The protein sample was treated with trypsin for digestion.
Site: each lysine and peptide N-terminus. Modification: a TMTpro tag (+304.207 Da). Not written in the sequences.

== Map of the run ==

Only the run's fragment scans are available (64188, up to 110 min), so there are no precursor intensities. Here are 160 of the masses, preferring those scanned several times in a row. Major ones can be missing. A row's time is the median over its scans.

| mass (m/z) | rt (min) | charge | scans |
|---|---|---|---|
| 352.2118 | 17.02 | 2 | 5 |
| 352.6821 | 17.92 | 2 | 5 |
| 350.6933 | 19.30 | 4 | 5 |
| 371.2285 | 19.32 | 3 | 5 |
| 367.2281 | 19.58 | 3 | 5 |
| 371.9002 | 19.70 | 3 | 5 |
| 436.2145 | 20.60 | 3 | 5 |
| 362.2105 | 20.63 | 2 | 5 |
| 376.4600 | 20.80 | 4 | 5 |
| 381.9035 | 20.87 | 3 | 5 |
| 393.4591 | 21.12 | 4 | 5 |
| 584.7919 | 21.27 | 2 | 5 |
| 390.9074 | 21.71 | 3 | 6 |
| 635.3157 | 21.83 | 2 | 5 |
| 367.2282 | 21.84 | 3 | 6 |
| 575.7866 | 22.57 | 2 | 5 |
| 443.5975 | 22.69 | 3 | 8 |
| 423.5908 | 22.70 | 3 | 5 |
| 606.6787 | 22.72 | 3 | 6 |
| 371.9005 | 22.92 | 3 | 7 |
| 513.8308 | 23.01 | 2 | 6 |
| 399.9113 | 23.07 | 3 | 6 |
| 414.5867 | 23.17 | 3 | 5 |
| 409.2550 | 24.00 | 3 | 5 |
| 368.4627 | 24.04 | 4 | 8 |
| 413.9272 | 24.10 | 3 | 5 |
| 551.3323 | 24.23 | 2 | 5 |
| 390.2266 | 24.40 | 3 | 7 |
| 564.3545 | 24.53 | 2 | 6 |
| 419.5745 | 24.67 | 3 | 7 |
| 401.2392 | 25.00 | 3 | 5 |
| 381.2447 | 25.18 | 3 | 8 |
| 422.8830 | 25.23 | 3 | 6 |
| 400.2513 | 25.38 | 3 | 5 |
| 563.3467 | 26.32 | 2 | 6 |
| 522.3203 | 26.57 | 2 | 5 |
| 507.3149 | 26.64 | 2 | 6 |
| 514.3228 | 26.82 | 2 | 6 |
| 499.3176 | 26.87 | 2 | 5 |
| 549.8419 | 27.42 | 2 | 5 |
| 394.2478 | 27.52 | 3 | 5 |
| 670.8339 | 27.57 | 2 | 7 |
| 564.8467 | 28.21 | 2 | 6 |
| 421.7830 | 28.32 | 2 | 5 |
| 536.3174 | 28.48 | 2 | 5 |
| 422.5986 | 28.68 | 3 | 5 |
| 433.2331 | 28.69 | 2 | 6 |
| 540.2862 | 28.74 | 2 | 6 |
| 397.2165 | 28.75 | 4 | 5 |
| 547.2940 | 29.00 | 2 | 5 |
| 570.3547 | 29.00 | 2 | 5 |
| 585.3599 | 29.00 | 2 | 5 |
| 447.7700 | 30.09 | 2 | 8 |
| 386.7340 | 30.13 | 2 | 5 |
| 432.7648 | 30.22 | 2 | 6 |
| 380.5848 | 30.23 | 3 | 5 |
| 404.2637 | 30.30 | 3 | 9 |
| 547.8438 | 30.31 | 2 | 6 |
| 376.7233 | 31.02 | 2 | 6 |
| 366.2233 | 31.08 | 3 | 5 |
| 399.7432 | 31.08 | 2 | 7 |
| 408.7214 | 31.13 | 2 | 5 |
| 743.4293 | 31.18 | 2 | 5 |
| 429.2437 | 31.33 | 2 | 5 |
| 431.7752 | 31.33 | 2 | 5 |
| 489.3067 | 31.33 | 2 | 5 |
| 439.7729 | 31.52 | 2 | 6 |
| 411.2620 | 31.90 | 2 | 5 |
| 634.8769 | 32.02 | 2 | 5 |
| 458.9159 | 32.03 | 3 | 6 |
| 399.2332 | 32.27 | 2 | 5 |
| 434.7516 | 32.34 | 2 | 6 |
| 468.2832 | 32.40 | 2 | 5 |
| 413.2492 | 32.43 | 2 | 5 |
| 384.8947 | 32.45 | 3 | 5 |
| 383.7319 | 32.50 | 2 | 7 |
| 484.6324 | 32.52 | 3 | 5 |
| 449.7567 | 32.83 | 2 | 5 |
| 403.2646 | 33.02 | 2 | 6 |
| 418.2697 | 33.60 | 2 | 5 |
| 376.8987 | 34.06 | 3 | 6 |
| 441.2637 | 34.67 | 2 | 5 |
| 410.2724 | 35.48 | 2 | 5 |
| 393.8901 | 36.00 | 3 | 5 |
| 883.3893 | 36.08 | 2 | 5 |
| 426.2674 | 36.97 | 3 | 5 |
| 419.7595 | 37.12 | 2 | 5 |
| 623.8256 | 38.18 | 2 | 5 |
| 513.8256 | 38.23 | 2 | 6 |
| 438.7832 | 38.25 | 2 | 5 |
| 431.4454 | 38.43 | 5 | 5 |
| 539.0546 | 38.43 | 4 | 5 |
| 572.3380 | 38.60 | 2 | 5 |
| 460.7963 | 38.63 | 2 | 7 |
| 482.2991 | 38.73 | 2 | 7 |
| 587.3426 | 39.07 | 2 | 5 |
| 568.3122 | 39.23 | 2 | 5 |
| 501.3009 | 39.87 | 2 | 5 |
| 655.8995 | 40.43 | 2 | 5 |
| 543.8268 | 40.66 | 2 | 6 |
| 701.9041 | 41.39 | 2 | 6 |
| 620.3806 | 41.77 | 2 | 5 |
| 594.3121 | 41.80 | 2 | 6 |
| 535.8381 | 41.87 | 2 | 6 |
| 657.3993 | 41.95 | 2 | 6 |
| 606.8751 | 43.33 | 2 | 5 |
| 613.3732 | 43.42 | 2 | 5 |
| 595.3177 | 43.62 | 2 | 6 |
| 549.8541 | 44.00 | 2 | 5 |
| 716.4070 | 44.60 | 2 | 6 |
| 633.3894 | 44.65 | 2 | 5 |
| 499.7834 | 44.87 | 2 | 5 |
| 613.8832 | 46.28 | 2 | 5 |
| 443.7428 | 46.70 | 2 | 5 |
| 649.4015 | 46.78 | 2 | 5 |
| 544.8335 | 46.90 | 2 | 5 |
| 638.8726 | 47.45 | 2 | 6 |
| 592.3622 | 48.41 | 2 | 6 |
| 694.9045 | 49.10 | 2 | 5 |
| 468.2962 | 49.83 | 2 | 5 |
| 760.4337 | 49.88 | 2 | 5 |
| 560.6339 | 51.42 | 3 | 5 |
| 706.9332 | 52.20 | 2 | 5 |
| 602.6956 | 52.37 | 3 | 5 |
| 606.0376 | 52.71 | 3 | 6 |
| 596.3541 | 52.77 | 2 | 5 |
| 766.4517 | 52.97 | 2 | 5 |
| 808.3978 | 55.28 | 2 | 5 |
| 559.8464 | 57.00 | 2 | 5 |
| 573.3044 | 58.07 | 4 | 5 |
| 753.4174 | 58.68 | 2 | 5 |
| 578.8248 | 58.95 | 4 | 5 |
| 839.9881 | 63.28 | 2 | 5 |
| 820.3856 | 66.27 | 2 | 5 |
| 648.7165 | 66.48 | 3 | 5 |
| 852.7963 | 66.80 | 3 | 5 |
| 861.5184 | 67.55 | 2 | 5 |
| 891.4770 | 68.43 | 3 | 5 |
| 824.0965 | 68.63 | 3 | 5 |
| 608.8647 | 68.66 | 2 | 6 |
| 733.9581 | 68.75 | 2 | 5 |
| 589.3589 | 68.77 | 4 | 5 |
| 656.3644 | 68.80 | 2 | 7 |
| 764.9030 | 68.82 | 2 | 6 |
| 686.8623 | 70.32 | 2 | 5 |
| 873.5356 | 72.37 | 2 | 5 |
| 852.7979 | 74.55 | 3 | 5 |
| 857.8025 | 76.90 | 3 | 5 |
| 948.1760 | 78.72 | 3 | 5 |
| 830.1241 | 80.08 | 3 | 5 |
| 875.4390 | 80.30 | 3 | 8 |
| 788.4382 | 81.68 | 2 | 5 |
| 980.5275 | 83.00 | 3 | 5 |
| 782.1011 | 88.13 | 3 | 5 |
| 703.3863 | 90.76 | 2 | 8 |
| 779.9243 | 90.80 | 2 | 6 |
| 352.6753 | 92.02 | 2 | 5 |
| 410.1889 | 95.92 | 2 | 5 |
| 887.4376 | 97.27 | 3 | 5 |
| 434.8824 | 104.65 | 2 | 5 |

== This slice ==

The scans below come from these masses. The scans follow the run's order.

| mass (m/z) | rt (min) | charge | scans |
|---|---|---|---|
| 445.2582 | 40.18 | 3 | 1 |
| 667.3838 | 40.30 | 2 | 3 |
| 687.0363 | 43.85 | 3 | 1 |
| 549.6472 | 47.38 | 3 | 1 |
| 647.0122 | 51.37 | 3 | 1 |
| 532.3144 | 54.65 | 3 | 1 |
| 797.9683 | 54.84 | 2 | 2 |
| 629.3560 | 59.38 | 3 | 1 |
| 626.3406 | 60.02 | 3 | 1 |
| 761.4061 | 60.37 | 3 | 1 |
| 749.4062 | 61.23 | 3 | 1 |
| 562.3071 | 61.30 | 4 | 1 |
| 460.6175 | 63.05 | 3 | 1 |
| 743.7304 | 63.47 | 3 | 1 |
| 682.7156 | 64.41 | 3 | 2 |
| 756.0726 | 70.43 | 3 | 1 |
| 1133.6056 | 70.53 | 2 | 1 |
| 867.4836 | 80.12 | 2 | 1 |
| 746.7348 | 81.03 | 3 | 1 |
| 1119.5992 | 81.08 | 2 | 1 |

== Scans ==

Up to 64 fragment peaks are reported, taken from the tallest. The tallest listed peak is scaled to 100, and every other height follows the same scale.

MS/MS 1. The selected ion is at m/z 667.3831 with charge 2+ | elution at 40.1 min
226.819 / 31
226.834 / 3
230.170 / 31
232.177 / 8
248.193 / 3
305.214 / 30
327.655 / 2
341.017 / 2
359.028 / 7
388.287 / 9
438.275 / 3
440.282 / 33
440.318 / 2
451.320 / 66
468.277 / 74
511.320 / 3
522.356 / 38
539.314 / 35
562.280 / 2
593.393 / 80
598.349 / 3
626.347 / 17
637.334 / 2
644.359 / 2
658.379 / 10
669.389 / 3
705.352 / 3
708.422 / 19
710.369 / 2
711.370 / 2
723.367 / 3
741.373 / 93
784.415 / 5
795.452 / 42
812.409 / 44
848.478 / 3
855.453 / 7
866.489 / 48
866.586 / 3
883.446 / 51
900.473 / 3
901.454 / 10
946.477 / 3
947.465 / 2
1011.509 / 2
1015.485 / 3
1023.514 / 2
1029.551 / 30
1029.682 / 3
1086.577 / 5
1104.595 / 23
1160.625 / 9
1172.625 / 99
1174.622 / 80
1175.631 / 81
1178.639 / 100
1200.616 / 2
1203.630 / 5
Interpreted peaks: 741.373 -> b(4) | 593.393 -> y(3) | 468.277 -> b(1) | 451.320 -> y(1) | 883.446 -> b(6) | 866.489 -> y(6) | 812.409 -> b(5) | 795.452 -> y(5) | 522.356 -> y(2) | 539.314 -> b(2) | 440.282 -> a(1) | 305.214 -> cleaved tag | 708.422 -> y(4) | 626.347 -> b(3) | 658.379 -> precursor-H2O++ | 855.453 -> a(6) | 784.415 -> a(5) | 848.478 -> y(6)-H2O | 598.349 -> a(3) | 511.320 -> a(2) | 723.367 -> b(4)-H2O
Interpretation: YASDAAK (confident)

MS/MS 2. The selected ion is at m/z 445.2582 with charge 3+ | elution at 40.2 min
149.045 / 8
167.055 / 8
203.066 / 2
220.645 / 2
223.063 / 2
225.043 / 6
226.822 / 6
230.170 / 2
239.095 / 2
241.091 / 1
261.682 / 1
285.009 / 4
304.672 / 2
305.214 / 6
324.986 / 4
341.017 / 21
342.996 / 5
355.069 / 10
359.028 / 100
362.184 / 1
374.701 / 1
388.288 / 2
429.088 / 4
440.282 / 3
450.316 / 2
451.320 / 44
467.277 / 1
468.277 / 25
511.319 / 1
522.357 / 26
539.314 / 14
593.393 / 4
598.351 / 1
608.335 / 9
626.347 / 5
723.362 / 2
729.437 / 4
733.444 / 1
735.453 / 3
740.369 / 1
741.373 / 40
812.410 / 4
Same neutral mass as scan 1, in a different charge state and at about the same time. Recurring here: scan 1's b(1), b(2), b(3), b(4), b(5), y(1), y(2) and y(3).
Interpreted peaks: 451.320 -> y(1) | 741.373 -> b(4) | 522.357 -> y(2) | 468.277 -> b(1) | 539.314 -> b(2) | 608.335 -> b(3)-H2O | 305.214 -> cleaved tag | 626.347 -> b(3) | 593.393 -> y(3) | 812.410 -> b(5) | 440.282 -> a(1) | 723.362 -> b(4)-H2O | 203.066 -> int. SD | 511.319 -> a(2) | 598.351 -> a(3) | 261.682 -> y(2)++
Interpretation: YASDAAK (confident)

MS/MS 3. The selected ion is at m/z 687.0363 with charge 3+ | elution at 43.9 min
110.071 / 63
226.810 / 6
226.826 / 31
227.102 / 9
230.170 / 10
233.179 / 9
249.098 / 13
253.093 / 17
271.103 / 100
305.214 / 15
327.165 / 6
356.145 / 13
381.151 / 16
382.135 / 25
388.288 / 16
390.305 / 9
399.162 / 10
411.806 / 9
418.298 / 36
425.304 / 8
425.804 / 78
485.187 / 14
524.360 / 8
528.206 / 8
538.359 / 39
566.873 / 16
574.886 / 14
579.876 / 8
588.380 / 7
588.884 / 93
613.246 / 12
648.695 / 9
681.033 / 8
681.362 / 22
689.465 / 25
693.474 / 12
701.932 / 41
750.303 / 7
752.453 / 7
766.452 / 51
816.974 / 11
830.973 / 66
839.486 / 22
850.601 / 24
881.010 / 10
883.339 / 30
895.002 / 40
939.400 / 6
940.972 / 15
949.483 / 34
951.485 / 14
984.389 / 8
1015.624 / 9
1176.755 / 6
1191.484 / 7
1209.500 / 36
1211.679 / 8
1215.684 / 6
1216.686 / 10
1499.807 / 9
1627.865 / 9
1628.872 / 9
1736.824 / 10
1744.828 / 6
Interpreted peaks: 271.103 -> y(2) | 588.884 -> b(5)++ | 425.804 -> b(2)++ | 830.973 -> b(9)++ | 110.071 -> imm H | 766.452 -> b(8)++ | 701.932 -> b(7)++ | 895.002 -> b(10)++ | 538.359 -> b(4)++ | 418.298 -> b(1) | 1209.500 -> y(10) | 883.339 -> y(7) | 382.135 -> y(3)-NH3 | 850.601 -> b(2) | 681.362 -> precursor-NH3+++ | 253.093 -> y(2)-H2O | 381.151 -> y(3)-H2O | 305.214 -> cleaved tag | 485.187 -> int. PEEE | 356.145 -> int. PEE | 613.246 -> int. PEEEQ | 399.162 -> y(3) | 390.305 -> a(1) | 227.102 -> int. PE | 528.206 -> y(4) | 681.033 -> precursor-H2O+++ | 579.876 -> b(5)-H2O++ | 984.389 -> y(8) | 750.303 -> int. PEEEQH | 1191.484 -> y(10)-H2O | 327.165 -> int. PQT | 1176.755 -> b(5)
Interpretation: LKPQTPEEEQHD (confident)

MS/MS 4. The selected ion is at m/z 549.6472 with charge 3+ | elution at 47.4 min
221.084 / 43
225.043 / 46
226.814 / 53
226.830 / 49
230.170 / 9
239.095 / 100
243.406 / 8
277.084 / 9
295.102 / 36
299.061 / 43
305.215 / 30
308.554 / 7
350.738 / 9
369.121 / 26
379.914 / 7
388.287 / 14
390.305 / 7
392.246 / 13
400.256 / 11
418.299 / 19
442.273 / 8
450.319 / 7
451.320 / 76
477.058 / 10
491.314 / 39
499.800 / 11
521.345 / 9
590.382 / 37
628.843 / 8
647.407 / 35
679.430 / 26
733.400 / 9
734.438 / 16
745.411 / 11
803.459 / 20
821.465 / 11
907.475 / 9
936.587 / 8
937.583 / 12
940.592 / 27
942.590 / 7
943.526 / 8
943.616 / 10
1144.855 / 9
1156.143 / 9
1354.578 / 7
Interpreted peaks: 451.320 -> y(1) | 491.314 -> b(2) | 590.382 -> b(3) | 647.407 -> b(4) | 305.215 -> cleaved tag | 679.430 -> y(3) | 803.459 -> b(6)-H2O | 734.438 -> b(5) | 392.246 -> b(1) | 821.465 -> b(6)
Interpretation: SVVGSSM(+15.99)EVK (confident)

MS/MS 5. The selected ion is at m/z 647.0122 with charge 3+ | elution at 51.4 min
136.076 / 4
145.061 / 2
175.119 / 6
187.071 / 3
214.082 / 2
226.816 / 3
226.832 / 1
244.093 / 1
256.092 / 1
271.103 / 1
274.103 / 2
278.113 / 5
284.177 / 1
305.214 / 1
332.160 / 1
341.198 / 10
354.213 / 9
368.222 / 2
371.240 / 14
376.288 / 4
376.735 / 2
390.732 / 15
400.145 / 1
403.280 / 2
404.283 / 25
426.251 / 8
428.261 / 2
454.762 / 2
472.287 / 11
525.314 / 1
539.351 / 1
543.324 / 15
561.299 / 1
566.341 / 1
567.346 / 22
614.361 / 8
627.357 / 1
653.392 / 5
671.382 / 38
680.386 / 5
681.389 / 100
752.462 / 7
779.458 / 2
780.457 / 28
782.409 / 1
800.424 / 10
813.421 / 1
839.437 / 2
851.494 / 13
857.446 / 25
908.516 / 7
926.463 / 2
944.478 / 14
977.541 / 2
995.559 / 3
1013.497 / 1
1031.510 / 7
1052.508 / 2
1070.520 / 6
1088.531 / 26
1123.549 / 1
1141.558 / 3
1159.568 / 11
Interpreted peaks: 681.389 -> b(3) | 671.382 -> y(7) | 780.457 -> b(4) | 1088.531 -> y(12) | 404.283 -> b(1) | 857.446 -> y(9) | 567.346 -> b(2) | 543.324 -> y(5) | 371.240 -> y(3) | 944.478 -> y(10) | 851.494 -> b(5) | 1159.568 -> y(13) | 472.287 -> y(4) | 800.424 -> y(8) | 354.213 -> y(3)-NH3 | 614.361 -> y(6) | 908.516 -> b(6) | 752.462 -> a(4) | 1031.510 -> y(11) | 175.119 -> y(1) | 1070.520 -> y(12)-H2O | 278.113 -> int. YN | 653.392 -> a(3) | 136.076 -> imm Y | 376.288 -> a(1) | 1141.558 -> y(13)-H2O | 187.071 -> int. GE | 839.437 -> y(9)-H2O | 274.103 -> int. SGE | 145.061 -> int. GS | 977.541 -> b(7)-H2O | 926.463 -> y(10)-H2O | 244.093 -> int. GEG | 305.214 -> cleaved tag | 782.409 -> y(8)-H2O | 525.314 -> y(5)-H2O | 256.092 -> int. SGE-H2O | 539.351 -> a(2) | 1013.497 -> y(11)-H2O
Interpretation: VYNVAGSSGEGAATPVR (confident)

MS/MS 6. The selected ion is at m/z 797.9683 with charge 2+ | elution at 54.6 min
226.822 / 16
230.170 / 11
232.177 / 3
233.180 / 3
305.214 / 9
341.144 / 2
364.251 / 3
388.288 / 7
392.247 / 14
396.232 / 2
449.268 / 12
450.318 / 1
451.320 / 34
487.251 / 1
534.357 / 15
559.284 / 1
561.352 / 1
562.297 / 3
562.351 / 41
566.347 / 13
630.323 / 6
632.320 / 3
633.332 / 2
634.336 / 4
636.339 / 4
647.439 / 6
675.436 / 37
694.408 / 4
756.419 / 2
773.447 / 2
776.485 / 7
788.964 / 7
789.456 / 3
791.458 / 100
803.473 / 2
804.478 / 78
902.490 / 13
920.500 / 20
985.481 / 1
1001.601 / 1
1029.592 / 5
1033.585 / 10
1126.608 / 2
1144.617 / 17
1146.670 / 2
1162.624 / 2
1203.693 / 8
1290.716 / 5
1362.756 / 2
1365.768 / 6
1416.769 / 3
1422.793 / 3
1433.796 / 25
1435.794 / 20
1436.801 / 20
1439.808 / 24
Interpreted peaks: 791.458 -> y(4) | 804.478 -> b(5) | 562.351 -> b(3) | 675.436 -> b(4) | 451.320 -> y(1) | 920.500 -> y(5) | 1144.617 -> b(8) | 534.357 -> a(3) | 392.247 -> b(1) | 902.490 -> y(5)-H2O | 566.347 -> y(2) | 449.268 -> b(2) | 1033.585 -> y(6) | 305.214 -> cleaved tag | 1203.693 -> y(8) | 776.485 -> a(5) | 788.964 -> precursor-H2O++ | 647.439 -> a(4) | 1029.592 -> b(7) | 694.408 -> y(3) | 789.456 -> precursor-NH3++ | 364.251 -> a(1) | 341.144 -> int. PQD | 1146.670 -> y(7) | 773.447 -> y(4)-H2O | 396.232 -> y(4)++ | 1126.608 -> b(8)-H2O | 1001.601 -> a(7)
Interpretation: SGLIEPQDK (confident)

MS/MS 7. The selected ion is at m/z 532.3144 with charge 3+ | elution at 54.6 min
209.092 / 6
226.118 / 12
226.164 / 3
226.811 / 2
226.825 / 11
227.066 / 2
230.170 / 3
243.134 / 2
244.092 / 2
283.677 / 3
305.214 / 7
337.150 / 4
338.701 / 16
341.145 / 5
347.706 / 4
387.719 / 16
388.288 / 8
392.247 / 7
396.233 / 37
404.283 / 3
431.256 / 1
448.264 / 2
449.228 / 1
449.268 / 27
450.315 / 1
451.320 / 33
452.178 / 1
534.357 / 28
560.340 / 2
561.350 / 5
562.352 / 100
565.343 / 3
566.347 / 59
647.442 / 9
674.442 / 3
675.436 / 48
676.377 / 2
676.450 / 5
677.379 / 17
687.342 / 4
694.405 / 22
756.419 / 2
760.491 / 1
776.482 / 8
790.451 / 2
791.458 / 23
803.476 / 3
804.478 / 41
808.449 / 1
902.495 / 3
The same neutral mass as scan 6, at another charge and at about the same time. Recurring here: that scan's b(3), b(4), b(5), y(1), y(2), y(3), y(4) and y(4)++.
Interpreted peaks: 562.352 -> b(3) | 566.347 -> y(2) | 675.436 -> b(4) | 804.478 -> b(5) | 396.233 -> y(4)++ | 451.320 -> y(1) | 534.357 -> a(3) | 449.268 -> b(2) | 791.458 -> y(4) | 694.405 -> y(3) | 677.379 -> y(3)-NH3 | 387.719 -> y(4)-NH3++ | 338.701 -> y(3)-H2O++ | 226.118 -> int. PQ | 647.442 -> a(4) | 776.482 -> a(5) | 305.214 -> cleaved tag | 392.247 -> b(1) | 341.145 -> int. PQD | 347.706 -> y(3)++ | 902.495 -> y(5)-H2O | 283.677 -> y(2)++ | 226.164 -> y(1)++ | 243.134 -> int. IE | 244.092 -> int. QD | 431.256 -> b(2)-H2O
Interpretation: SGLIEPQDK (confident)

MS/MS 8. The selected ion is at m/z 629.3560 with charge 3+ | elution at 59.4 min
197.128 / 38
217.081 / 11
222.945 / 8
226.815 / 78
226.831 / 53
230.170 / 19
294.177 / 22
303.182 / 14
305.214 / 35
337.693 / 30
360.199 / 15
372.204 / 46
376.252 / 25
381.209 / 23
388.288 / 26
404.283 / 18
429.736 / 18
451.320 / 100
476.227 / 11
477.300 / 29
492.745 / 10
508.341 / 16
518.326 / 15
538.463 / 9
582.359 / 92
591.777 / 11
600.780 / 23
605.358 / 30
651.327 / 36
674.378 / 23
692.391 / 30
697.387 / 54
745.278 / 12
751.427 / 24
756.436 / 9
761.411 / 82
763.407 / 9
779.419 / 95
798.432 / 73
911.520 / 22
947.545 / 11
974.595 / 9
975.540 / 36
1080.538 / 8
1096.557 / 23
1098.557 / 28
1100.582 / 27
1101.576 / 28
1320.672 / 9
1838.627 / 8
Interpreted peaks: 451.320 -> y(1) | 779.419 -> b(5) | 582.359 -> y(2) | 761.411 -> b(5)-H2O | 798.432 -> y(4) | 697.387 -> y(3) | 197.128 -> int. PV | 975.540 -> b(7) | 305.214 -> cleaved tag | 605.358 -> b(3) | 692.391 -> b(4) | 477.300 -> b(2) | 376.252 -> b(1) | 751.427 -> a(5) | 674.378 -> b(4)-H2O | 911.520 -> y(5) | 947.545 -> a(7) | 217.081 -> int. TD
Interpretation: ATQSSPVITDMK (confident)

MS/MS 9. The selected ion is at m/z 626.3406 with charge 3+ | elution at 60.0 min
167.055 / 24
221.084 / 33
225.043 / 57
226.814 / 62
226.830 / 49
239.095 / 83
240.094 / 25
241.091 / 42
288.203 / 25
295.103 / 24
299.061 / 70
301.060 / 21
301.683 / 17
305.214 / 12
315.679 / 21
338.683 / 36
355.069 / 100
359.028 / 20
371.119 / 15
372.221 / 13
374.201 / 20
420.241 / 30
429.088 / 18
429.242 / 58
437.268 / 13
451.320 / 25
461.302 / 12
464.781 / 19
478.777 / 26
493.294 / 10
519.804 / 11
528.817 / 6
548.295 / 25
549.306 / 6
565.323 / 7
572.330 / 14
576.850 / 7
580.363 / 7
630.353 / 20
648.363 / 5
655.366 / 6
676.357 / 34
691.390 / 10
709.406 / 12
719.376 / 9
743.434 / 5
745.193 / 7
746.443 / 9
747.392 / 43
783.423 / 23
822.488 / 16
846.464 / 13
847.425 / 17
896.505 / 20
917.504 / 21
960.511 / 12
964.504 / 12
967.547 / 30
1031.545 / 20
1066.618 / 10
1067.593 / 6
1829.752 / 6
Interpreted peaks: 747.392 -> b(4) | 676.357 -> b(3) | 967.547 -> y(8)-CH4SO | 420.241 -> b(1) | 288.203 -> y(2) | 548.295 -> b(2) | 783.423 -> y(6)-CH4SO | 917.504 -> b(6) | 1031.545 -> y(8) | 896.505 -> y(7)-CH4SO | 847.425 -> y(6) | 572.330 -> y(4) | 846.464 -> b(5) | 305.214 -> cleaved tag | 960.511 -> y(7) | 1066.618 -> y(9)-CH4SO | 655.366 -> y(5)-CH4SO | 648.363 -> a(3)
Interpretation: DQQAVAIQM(+15.99)HFLR (confident)

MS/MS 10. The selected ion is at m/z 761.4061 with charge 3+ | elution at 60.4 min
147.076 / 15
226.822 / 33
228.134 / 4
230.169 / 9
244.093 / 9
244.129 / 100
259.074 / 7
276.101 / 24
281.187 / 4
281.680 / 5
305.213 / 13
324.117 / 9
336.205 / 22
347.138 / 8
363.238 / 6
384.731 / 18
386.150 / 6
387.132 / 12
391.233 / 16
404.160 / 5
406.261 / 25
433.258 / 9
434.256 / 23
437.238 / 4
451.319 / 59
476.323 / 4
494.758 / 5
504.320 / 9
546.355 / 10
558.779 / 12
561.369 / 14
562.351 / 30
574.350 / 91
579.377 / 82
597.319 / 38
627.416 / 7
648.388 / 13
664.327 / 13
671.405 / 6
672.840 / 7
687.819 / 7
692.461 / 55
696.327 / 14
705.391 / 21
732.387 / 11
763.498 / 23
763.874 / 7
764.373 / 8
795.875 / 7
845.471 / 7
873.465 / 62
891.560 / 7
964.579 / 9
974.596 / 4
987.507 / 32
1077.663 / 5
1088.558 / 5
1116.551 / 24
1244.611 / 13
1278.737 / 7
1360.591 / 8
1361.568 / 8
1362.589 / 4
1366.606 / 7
Interpreted peaks: 579.377 -> y(2) | 873.465 -> b(4) | 451.319 -> y(1) | 692.461 -> y(3) | 597.319 -> b(2) | 987.507 -> b(5) | 562.351 -> y(2)-NH3 | 406.261 -> a(1) | 1116.551 -> b(6) | 276.101 -> int. QM(+15.99) | 763.498 -> y(4) | 434.256 -> b(1) | 561.369 -> y(2)-H2O | 1244.611 -> b(7) | 305.213 -> cleaved tag | 732.387 -> a(3) | 244.093 -> int. NE | 347.138 -> int. M(+15.99)QA | 891.560 -> y(5) | 845.471 -> a(4) | 404.160 -> int. QM(+15.99)Q | 281.680 -> y(2)-NH3++ | 1088.558 -> a(6) | 228.134 -> int. LN | 974.596 -> y(6)-CH4SO
Interpretation: EYYLNEQM(+15.99)QAIQK (confident)

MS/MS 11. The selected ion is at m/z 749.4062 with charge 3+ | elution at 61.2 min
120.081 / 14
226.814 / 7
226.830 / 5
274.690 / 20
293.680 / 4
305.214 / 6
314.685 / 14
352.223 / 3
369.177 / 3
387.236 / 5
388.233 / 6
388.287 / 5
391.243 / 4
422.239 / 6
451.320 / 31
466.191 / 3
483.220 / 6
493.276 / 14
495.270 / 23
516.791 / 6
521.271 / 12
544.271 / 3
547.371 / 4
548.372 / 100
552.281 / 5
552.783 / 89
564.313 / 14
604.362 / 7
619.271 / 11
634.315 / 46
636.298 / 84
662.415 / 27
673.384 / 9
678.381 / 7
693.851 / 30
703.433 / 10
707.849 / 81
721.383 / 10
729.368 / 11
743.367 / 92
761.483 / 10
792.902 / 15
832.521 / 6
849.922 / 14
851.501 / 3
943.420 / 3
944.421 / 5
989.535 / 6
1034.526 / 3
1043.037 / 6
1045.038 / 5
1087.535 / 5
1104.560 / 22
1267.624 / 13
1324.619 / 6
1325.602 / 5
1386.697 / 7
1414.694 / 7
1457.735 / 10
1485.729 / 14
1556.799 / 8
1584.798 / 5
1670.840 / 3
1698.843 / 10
Interpreted peaks: 548.372 -> y(2) | 743.367 -> b(10)++ | 552.783 -> b(7)++ | 707.849 -> b(9)++ | 634.315 -> b(8)++ | 451.320 -> y(1) | 662.415 -> y(3) | 495.270 -> b(6)++ | 1104.560 -> b(7) | 274.690 -> y(2)++ | 792.902 -> b(11)++ | 1485.729 -> b(10) | 120.081 -> imm F | 849.922 -> b(12)++ | 1267.624 -> b(8) | 761.483 -> y(4) | 1457.735 -> a(10) | 1698.843 -> b(12) | 1556.799 -> a(11) | 1414.694 -> b(9) | 1386.697 -> a(9) | 305.214 -> cleaved tag | 832.521 -> y(5) | 989.535 -> b(6) | 1584.798 -> b(11) | 1087.535 -> b(7)-NH3 | 352.223 -> b(3)++ | 544.271 -> b(7)-NH3++ | 1670.840 -> a(12)
Interpretation: RLENGDDYFAVNPK (confident)

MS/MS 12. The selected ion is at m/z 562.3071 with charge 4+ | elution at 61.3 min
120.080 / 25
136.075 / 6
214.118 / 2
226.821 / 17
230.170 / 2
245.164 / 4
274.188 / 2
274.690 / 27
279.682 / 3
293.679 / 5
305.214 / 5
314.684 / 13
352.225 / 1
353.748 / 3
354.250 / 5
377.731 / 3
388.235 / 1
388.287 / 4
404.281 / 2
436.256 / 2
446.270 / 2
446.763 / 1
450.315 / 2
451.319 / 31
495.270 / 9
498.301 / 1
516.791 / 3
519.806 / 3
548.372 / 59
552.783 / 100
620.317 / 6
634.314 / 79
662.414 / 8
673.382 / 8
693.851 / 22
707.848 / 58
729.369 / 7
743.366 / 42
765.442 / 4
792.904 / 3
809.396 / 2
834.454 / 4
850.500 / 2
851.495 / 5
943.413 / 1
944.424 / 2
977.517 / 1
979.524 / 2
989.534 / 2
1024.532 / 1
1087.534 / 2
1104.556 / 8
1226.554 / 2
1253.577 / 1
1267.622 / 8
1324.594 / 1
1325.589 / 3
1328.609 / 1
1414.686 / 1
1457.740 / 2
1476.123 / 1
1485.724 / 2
Same neutral mass as scan 11, in a different charge state and at about the same time. Recurring here: scan 11's b(9)++, b(10), b(10)++, b(11)++, y(1), y(2), y(2)++ and y(3).
Interpreted peaks: 552.783 -> b(7)++ | 634.314 -> b(8)++ | 548.372 -> y(2) | 707.848 -> b(9)++ | 743.366 -> b(10)++ | 451.319 -> y(1) | 274.690 -> y(2)++ | 120.080 -> imm F | 495.270 -> b(6)++ | 1104.556 -> b(7) | 1267.622 -> b(8) | 662.414 -> y(3) | 136.075 -> imm Y | 305.214 -> cleaved tag | 792.904 -> b(11)++ | 1485.724 -> b(10) | 1457.740 -> a(10) | 214.118 -> int. VN | 1087.534 -> b(7)-NH3 | 989.534 -> b(6) | 1414.686 -> b(9) | 352.225 -> b(3)++
Interpretation: RLENGDDYFAVNPK (confident)

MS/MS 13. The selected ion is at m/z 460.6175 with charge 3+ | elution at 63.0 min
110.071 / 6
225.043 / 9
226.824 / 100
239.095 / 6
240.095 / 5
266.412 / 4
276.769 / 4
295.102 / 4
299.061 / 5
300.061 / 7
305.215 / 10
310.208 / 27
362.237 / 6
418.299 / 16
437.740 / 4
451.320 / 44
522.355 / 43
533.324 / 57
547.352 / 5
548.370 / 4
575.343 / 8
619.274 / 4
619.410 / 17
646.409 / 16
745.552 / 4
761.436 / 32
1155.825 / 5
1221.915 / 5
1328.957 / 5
Interpreted peaks: 533.324 -> b(2) | 451.320 -> y(1) | 522.355 -> y(2) | 761.436 -> b(4) | 310.208 -> y(3)++ | 619.410 -> y(3) | 418.299 -> b(1) | 646.409 -> b(3) | 305.215 -> cleaved tag
Interpretation: IDIDPAK (confident)

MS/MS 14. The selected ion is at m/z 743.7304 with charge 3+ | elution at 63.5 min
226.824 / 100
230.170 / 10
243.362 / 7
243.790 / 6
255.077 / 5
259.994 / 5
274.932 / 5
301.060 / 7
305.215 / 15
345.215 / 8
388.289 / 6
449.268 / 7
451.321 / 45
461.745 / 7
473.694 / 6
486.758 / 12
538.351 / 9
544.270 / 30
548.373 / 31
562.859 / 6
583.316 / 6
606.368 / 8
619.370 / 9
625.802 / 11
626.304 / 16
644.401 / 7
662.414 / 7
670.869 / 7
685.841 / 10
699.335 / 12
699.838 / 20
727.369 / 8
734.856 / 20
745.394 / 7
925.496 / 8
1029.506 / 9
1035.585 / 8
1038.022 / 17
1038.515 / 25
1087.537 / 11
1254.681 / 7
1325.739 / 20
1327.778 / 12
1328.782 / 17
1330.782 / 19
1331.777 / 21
Relative to scan 11, this peptide measures about 17.03 Da lighter. Recurring here: that scan's y(1), y(2) and y(3). Shifted by that mass, divided by the ion's charge: that scan's b(6)++ to 486.758, b(7) to 1087.537, b(7)++ to 544.270, b(8)++ to 625.802, b(9)++ to 699.335.
Interpreted peaks: 451.321 -> y(1) | 548.373 -> y(2) | 544.270 -> b(7)++ | 734.856 -> b(10)++ | 699.838 -> b(9)++ 13C | 626.304 -> b(8)++ 13C | 305.215 -> cleaved tag | 699.335 -> b(9)++ | 486.758 -> b(6)++ | 1087.537 -> b(7) | 625.802 -> b(8)++ | 662.414 -> y(3) | 644.401 -> y(3)-H2O
Interpretation: RLEN(-17.03)GDDYFAVNPK (leaning)

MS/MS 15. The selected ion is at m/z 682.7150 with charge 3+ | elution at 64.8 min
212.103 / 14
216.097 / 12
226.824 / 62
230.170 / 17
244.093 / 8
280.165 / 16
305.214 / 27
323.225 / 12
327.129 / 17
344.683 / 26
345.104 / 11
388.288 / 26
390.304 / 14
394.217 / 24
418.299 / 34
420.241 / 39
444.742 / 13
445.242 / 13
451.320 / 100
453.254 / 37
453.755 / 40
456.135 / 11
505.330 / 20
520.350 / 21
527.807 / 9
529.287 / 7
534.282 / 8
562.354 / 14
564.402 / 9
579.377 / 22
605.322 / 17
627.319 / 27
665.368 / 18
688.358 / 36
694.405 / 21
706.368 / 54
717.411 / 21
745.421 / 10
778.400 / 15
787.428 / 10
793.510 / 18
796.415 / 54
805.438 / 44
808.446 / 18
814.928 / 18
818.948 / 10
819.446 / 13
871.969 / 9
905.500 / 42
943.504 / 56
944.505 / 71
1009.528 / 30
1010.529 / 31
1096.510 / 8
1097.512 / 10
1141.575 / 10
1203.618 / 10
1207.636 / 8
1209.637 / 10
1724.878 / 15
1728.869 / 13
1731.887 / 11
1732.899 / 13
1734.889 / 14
Interpreted peaks: 451.320 -> y(1) | 418.299 -> b(1) | 305.214 -> cleaved tag | 717.411 -> b(4) | 505.330 -> b(2) | 814.928 -> y(13)++ | 665.368 -> y(10)++ | 793.510 -> y(5) | 390.304 -> a(1) | 564.402 -> y(2)
Interpretation: ISPDQTGIDTAGIK plus a sodium ion in place of a proton (+21.982 Da), site not determined (tentative)

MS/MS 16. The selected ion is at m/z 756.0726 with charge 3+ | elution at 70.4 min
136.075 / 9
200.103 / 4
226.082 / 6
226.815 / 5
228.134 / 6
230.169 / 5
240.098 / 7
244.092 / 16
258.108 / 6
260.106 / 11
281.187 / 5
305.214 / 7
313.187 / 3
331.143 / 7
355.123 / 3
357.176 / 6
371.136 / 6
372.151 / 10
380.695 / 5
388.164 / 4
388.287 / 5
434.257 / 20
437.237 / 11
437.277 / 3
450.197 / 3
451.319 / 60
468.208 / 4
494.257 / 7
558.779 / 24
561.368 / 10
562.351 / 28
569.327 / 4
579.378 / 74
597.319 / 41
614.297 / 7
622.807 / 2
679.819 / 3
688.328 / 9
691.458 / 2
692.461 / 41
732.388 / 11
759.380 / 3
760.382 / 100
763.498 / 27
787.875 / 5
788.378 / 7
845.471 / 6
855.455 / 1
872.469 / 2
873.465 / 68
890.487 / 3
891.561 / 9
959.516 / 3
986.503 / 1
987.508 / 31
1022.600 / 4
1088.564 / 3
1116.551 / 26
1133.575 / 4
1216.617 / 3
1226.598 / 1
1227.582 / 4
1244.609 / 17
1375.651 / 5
Against scan 10, this peptide measures about 16.00 Da lighter. The peaks in common include scan 10's b(5), b(6), b(7), y(1), y(2), y(3), y(4) and y(5).
Interpreted peaks: 760.382 -> b(3) | 579.378 -> y(2) | 873.465 -> b(4) | 451.319 -> y(1) | 597.319 -> b(2) | 692.461 -> y(3) | 987.508 -> b(5) | 562.351 -> y(2)-NH3 | 763.498 -> y(4) | 1116.551 -> b(6) | 434.257 -> b(1) | 1244.609 -> b(7) | 244.092 -> int. NE | 732.388 -> a(3) | 260.106 -> int. QM | 561.368 -> y(2)-H2O | 372.151 -> int. NEQ | 891.561 -> y(5) | 136.075 -> imm Y | 305.214 -> cleaved tag | 331.143 -> int. MQA | 240.098 -> int. EQ-H2O | 228.134 -> int. LN | 258.108 -> int. EQ | 845.471 -> a(4) | 357.176 -> int. LNE | 226.082 -> int. NE-H2O | 1375.651 -> b(8) | 388.164 -> int. QMQ | 1022.600 -> y(6) | 200.103 -> int. QA | 569.327 -> a(2) | 1227.582 -> b(7)-NH3 | 313.187 -> int. QAI | 1088.564 -> a(6) | 959.516 -> a(5) | 1216.617 -> a(7) | 855.455 -> b(4)-H2O | 1226.598 -> b(7)-H2O
Interpretation: EYYLNEQMQAIQK (confident)

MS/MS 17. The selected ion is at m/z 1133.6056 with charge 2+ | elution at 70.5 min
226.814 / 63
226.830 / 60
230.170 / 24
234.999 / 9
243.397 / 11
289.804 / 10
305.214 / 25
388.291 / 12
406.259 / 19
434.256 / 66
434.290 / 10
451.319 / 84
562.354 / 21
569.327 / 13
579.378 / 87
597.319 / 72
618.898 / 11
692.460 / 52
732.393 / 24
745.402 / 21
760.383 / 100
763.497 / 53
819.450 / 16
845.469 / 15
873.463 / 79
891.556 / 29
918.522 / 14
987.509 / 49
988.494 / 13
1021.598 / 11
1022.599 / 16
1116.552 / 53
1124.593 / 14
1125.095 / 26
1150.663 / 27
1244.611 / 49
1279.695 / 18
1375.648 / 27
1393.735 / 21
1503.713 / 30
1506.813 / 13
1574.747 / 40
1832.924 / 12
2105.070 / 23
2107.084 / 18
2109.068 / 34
Same neutral mass as scan 16, at another charge and at about the same time. The peaks in common include that scan's b(7), b(8), y(1), y(2), y(3), y(4), y(5) and y(6).
Interpreted peaks: 760.383 -> b(3) | 579.378 -> y(2) | 451.319 -> y(1) | 873.463 -> b(4) | 597.319 -> b(2) | 434.256 -> b(1) | 763.497 -> y(4) | 1116.552 -> b(6) | 692.460 -> y(3) | 1244.611 -> b(7) | 987.509 -> b(5) | 1574.747 -> b(10) | 1503.713 -> b(9) | 891.556 -> y(5) | 1375.648 -> b(8) | 1150.663 -> y(7) | 1125.095 -> precursor-NH3++ | 305.214 -> cleaved tag | 732.393 -> a(3) | 562.354 -> y(2)-NH3 | 1393.735 -> y(9) | 745.402 -> y(10)-NH3++ | 406.259 -> a(1) | 1279.695 -> y(8) | 1022.599 -> y(6) | 845.469 -> a(4) | 1124.593 -> precursor-H2O++ | 569.327 -> a(2) | 1506.813 -> y(10) | 434.290 -> y(1)-NH3
Interpretation: EYYLNEQMQAIQK (confident)

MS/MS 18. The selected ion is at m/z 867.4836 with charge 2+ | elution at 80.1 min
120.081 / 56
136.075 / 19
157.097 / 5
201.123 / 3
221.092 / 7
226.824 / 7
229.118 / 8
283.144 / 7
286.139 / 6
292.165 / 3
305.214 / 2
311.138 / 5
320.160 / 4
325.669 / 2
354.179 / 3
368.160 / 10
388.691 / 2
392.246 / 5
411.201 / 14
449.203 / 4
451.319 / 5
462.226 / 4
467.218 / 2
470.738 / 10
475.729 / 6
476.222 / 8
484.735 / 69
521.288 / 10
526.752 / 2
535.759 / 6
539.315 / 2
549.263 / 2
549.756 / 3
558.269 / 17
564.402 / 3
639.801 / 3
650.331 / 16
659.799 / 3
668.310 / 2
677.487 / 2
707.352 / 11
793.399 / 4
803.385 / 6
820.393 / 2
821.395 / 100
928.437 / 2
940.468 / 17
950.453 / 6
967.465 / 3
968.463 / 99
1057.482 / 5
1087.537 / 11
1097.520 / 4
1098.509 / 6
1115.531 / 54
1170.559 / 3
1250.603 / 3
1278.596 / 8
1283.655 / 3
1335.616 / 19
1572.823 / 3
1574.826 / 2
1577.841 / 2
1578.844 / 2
Interpreted peaks: 120.081 -> imm F | 451.319 -> y(1) | 1057.482 -> b(6) | 564.402 -> y(2) | 1170.559 -> b(7) | 1283.655 -> b(8) | 928.437 -> b(5) | 305.214 -> cleaved tag | 677.487 -> y(3) | 539.315 -> b(2)
Interpretation: FSMEEEILK (fairly confident)

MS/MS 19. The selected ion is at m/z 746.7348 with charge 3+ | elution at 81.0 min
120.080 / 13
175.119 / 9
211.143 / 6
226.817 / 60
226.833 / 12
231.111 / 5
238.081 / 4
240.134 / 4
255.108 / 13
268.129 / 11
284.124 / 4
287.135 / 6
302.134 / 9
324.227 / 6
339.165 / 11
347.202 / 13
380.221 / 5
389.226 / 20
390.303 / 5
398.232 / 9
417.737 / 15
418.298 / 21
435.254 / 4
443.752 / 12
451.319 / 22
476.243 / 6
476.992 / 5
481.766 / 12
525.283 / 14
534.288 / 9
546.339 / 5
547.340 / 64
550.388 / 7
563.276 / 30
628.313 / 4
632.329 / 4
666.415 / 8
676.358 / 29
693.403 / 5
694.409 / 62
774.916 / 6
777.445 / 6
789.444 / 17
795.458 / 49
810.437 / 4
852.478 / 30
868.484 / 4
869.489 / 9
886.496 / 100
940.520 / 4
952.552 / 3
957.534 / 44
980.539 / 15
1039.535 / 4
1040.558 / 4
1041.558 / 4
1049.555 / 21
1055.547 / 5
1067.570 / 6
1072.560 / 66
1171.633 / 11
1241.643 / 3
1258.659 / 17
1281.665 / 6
Interpreted peaks: 886.496 -> y(8) | 1072.560 -> y(10) | 547.340 -> b(2) | 694.409 -> b(3) | 795.458 -> b(4) | 957.534 -> y(9) | 852.478 -> b(5) | 563.276 -> y(5) | 676.358 -> y(6) | 418.298 -> b(1) | 1049.555 -> b(7)-H2O | 789.444 -> y(7) | 1258.659 -> y(12) | 980.539 -> b(6) | 347.202 -> y(3) | 120.080 -> imm F | 443.752 -> y(8)++ | 1171.633 -> y(11) | 175.119 -> y(1) | 302.134 -> int. SVD | 666.415 -> a(3) | 777.445 -> b(4)-H2O | 1067.570 -> b(7) | 211.143 -> int. PL | 476.243 -> y(4) | 1281.665 -> b(9) | 287.135 -> int. TGQ | 324.227 -> int. PLL | 390.303 -> a(1) | 868.484 -> y(8)-H2O | 284.124 -> int. DAP | 1241.643 -> y(12)-NH3
Interpretation: LEFTGQSVDAPLLSETAR (confident)

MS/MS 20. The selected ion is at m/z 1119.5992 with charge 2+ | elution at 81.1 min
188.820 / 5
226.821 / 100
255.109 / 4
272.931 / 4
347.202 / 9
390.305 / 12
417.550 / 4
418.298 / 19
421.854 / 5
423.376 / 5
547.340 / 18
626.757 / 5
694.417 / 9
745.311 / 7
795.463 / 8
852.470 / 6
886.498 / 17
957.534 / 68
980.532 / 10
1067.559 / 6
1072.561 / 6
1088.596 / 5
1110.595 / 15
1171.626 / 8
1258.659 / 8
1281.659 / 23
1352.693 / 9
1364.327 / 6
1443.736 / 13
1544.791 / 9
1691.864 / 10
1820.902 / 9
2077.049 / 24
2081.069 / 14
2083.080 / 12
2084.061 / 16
Same neutral mass as scan 19, at another charge and at about the same time. Shared peaks include that scan's b(7), b(9), y(3), y(8), y(9), y(10), y(11) and y(12).
Interpreted peaks: 957.534 -> y(9) | 1281.659 -> b(9) | 418.298 -> b(1) | 547.340 -> b(2) | 886.498 -> y(8) | 1110.595 -> precursor-H2O++ | 1443.736 -> y(14) | 390.305 -> a(1) | 1691.864 -> y(16) | 980.532 -> b(6) | 1544.791 -> y(15) | 1352.693 -> b(10) | 347.202 -> y(3) | 694.417 -> b(3) | 1820.902 -> y(17) | 795.463 -> b(4) | 1258.659 -> y(12) | 1171.626 -> y(11) | 1072.561 -> y(10) | 852.470 -> b(5) | 1067.559 -> b(7)
Interpretation: LEFTGQSVDAPLLSETAR (confident)

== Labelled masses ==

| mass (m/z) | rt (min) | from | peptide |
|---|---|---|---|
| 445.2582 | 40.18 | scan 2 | YASDAAK |
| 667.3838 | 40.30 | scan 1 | YASDAAK |
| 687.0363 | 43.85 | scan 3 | LKPQTPEEEQHD |
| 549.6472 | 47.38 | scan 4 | SVVGSSM(+15.99)EVK |
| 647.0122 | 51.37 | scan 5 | VYNVAGSSGEGAATPVR |
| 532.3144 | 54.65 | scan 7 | SGLIEPQDK |
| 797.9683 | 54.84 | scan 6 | SGLIEPQDK |
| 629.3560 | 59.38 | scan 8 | ATQSSPVITDMK |
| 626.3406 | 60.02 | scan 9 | DQQAVAIQM(+15.99)HFLR |
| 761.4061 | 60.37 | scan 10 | EYYLNEQM(+15.99)QAIQK |
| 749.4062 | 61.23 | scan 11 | RLENGDDYFAVNPK |
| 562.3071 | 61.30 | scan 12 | RLENGDDYFAVNPK |
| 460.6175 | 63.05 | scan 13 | IDIDPAK |
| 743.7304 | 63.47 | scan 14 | RLEN(-17.03)GDDYFAVNPK (uncertain) |
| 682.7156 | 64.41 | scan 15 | ISPDQTGIDTAGIK with a sodium ion in place of a proton (+21.982 Da) (unlocalised) (only a guess) |
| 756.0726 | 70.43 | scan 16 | EYYLNEQMQAIQK |
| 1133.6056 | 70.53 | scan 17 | EYYLNEQMQAIQK |
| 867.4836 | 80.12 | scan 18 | FSMEEEILK |
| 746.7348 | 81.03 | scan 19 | LEFTGQSVDAPLLSETAR |
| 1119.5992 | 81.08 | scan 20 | LEFTGQSVDAPLLSETAR |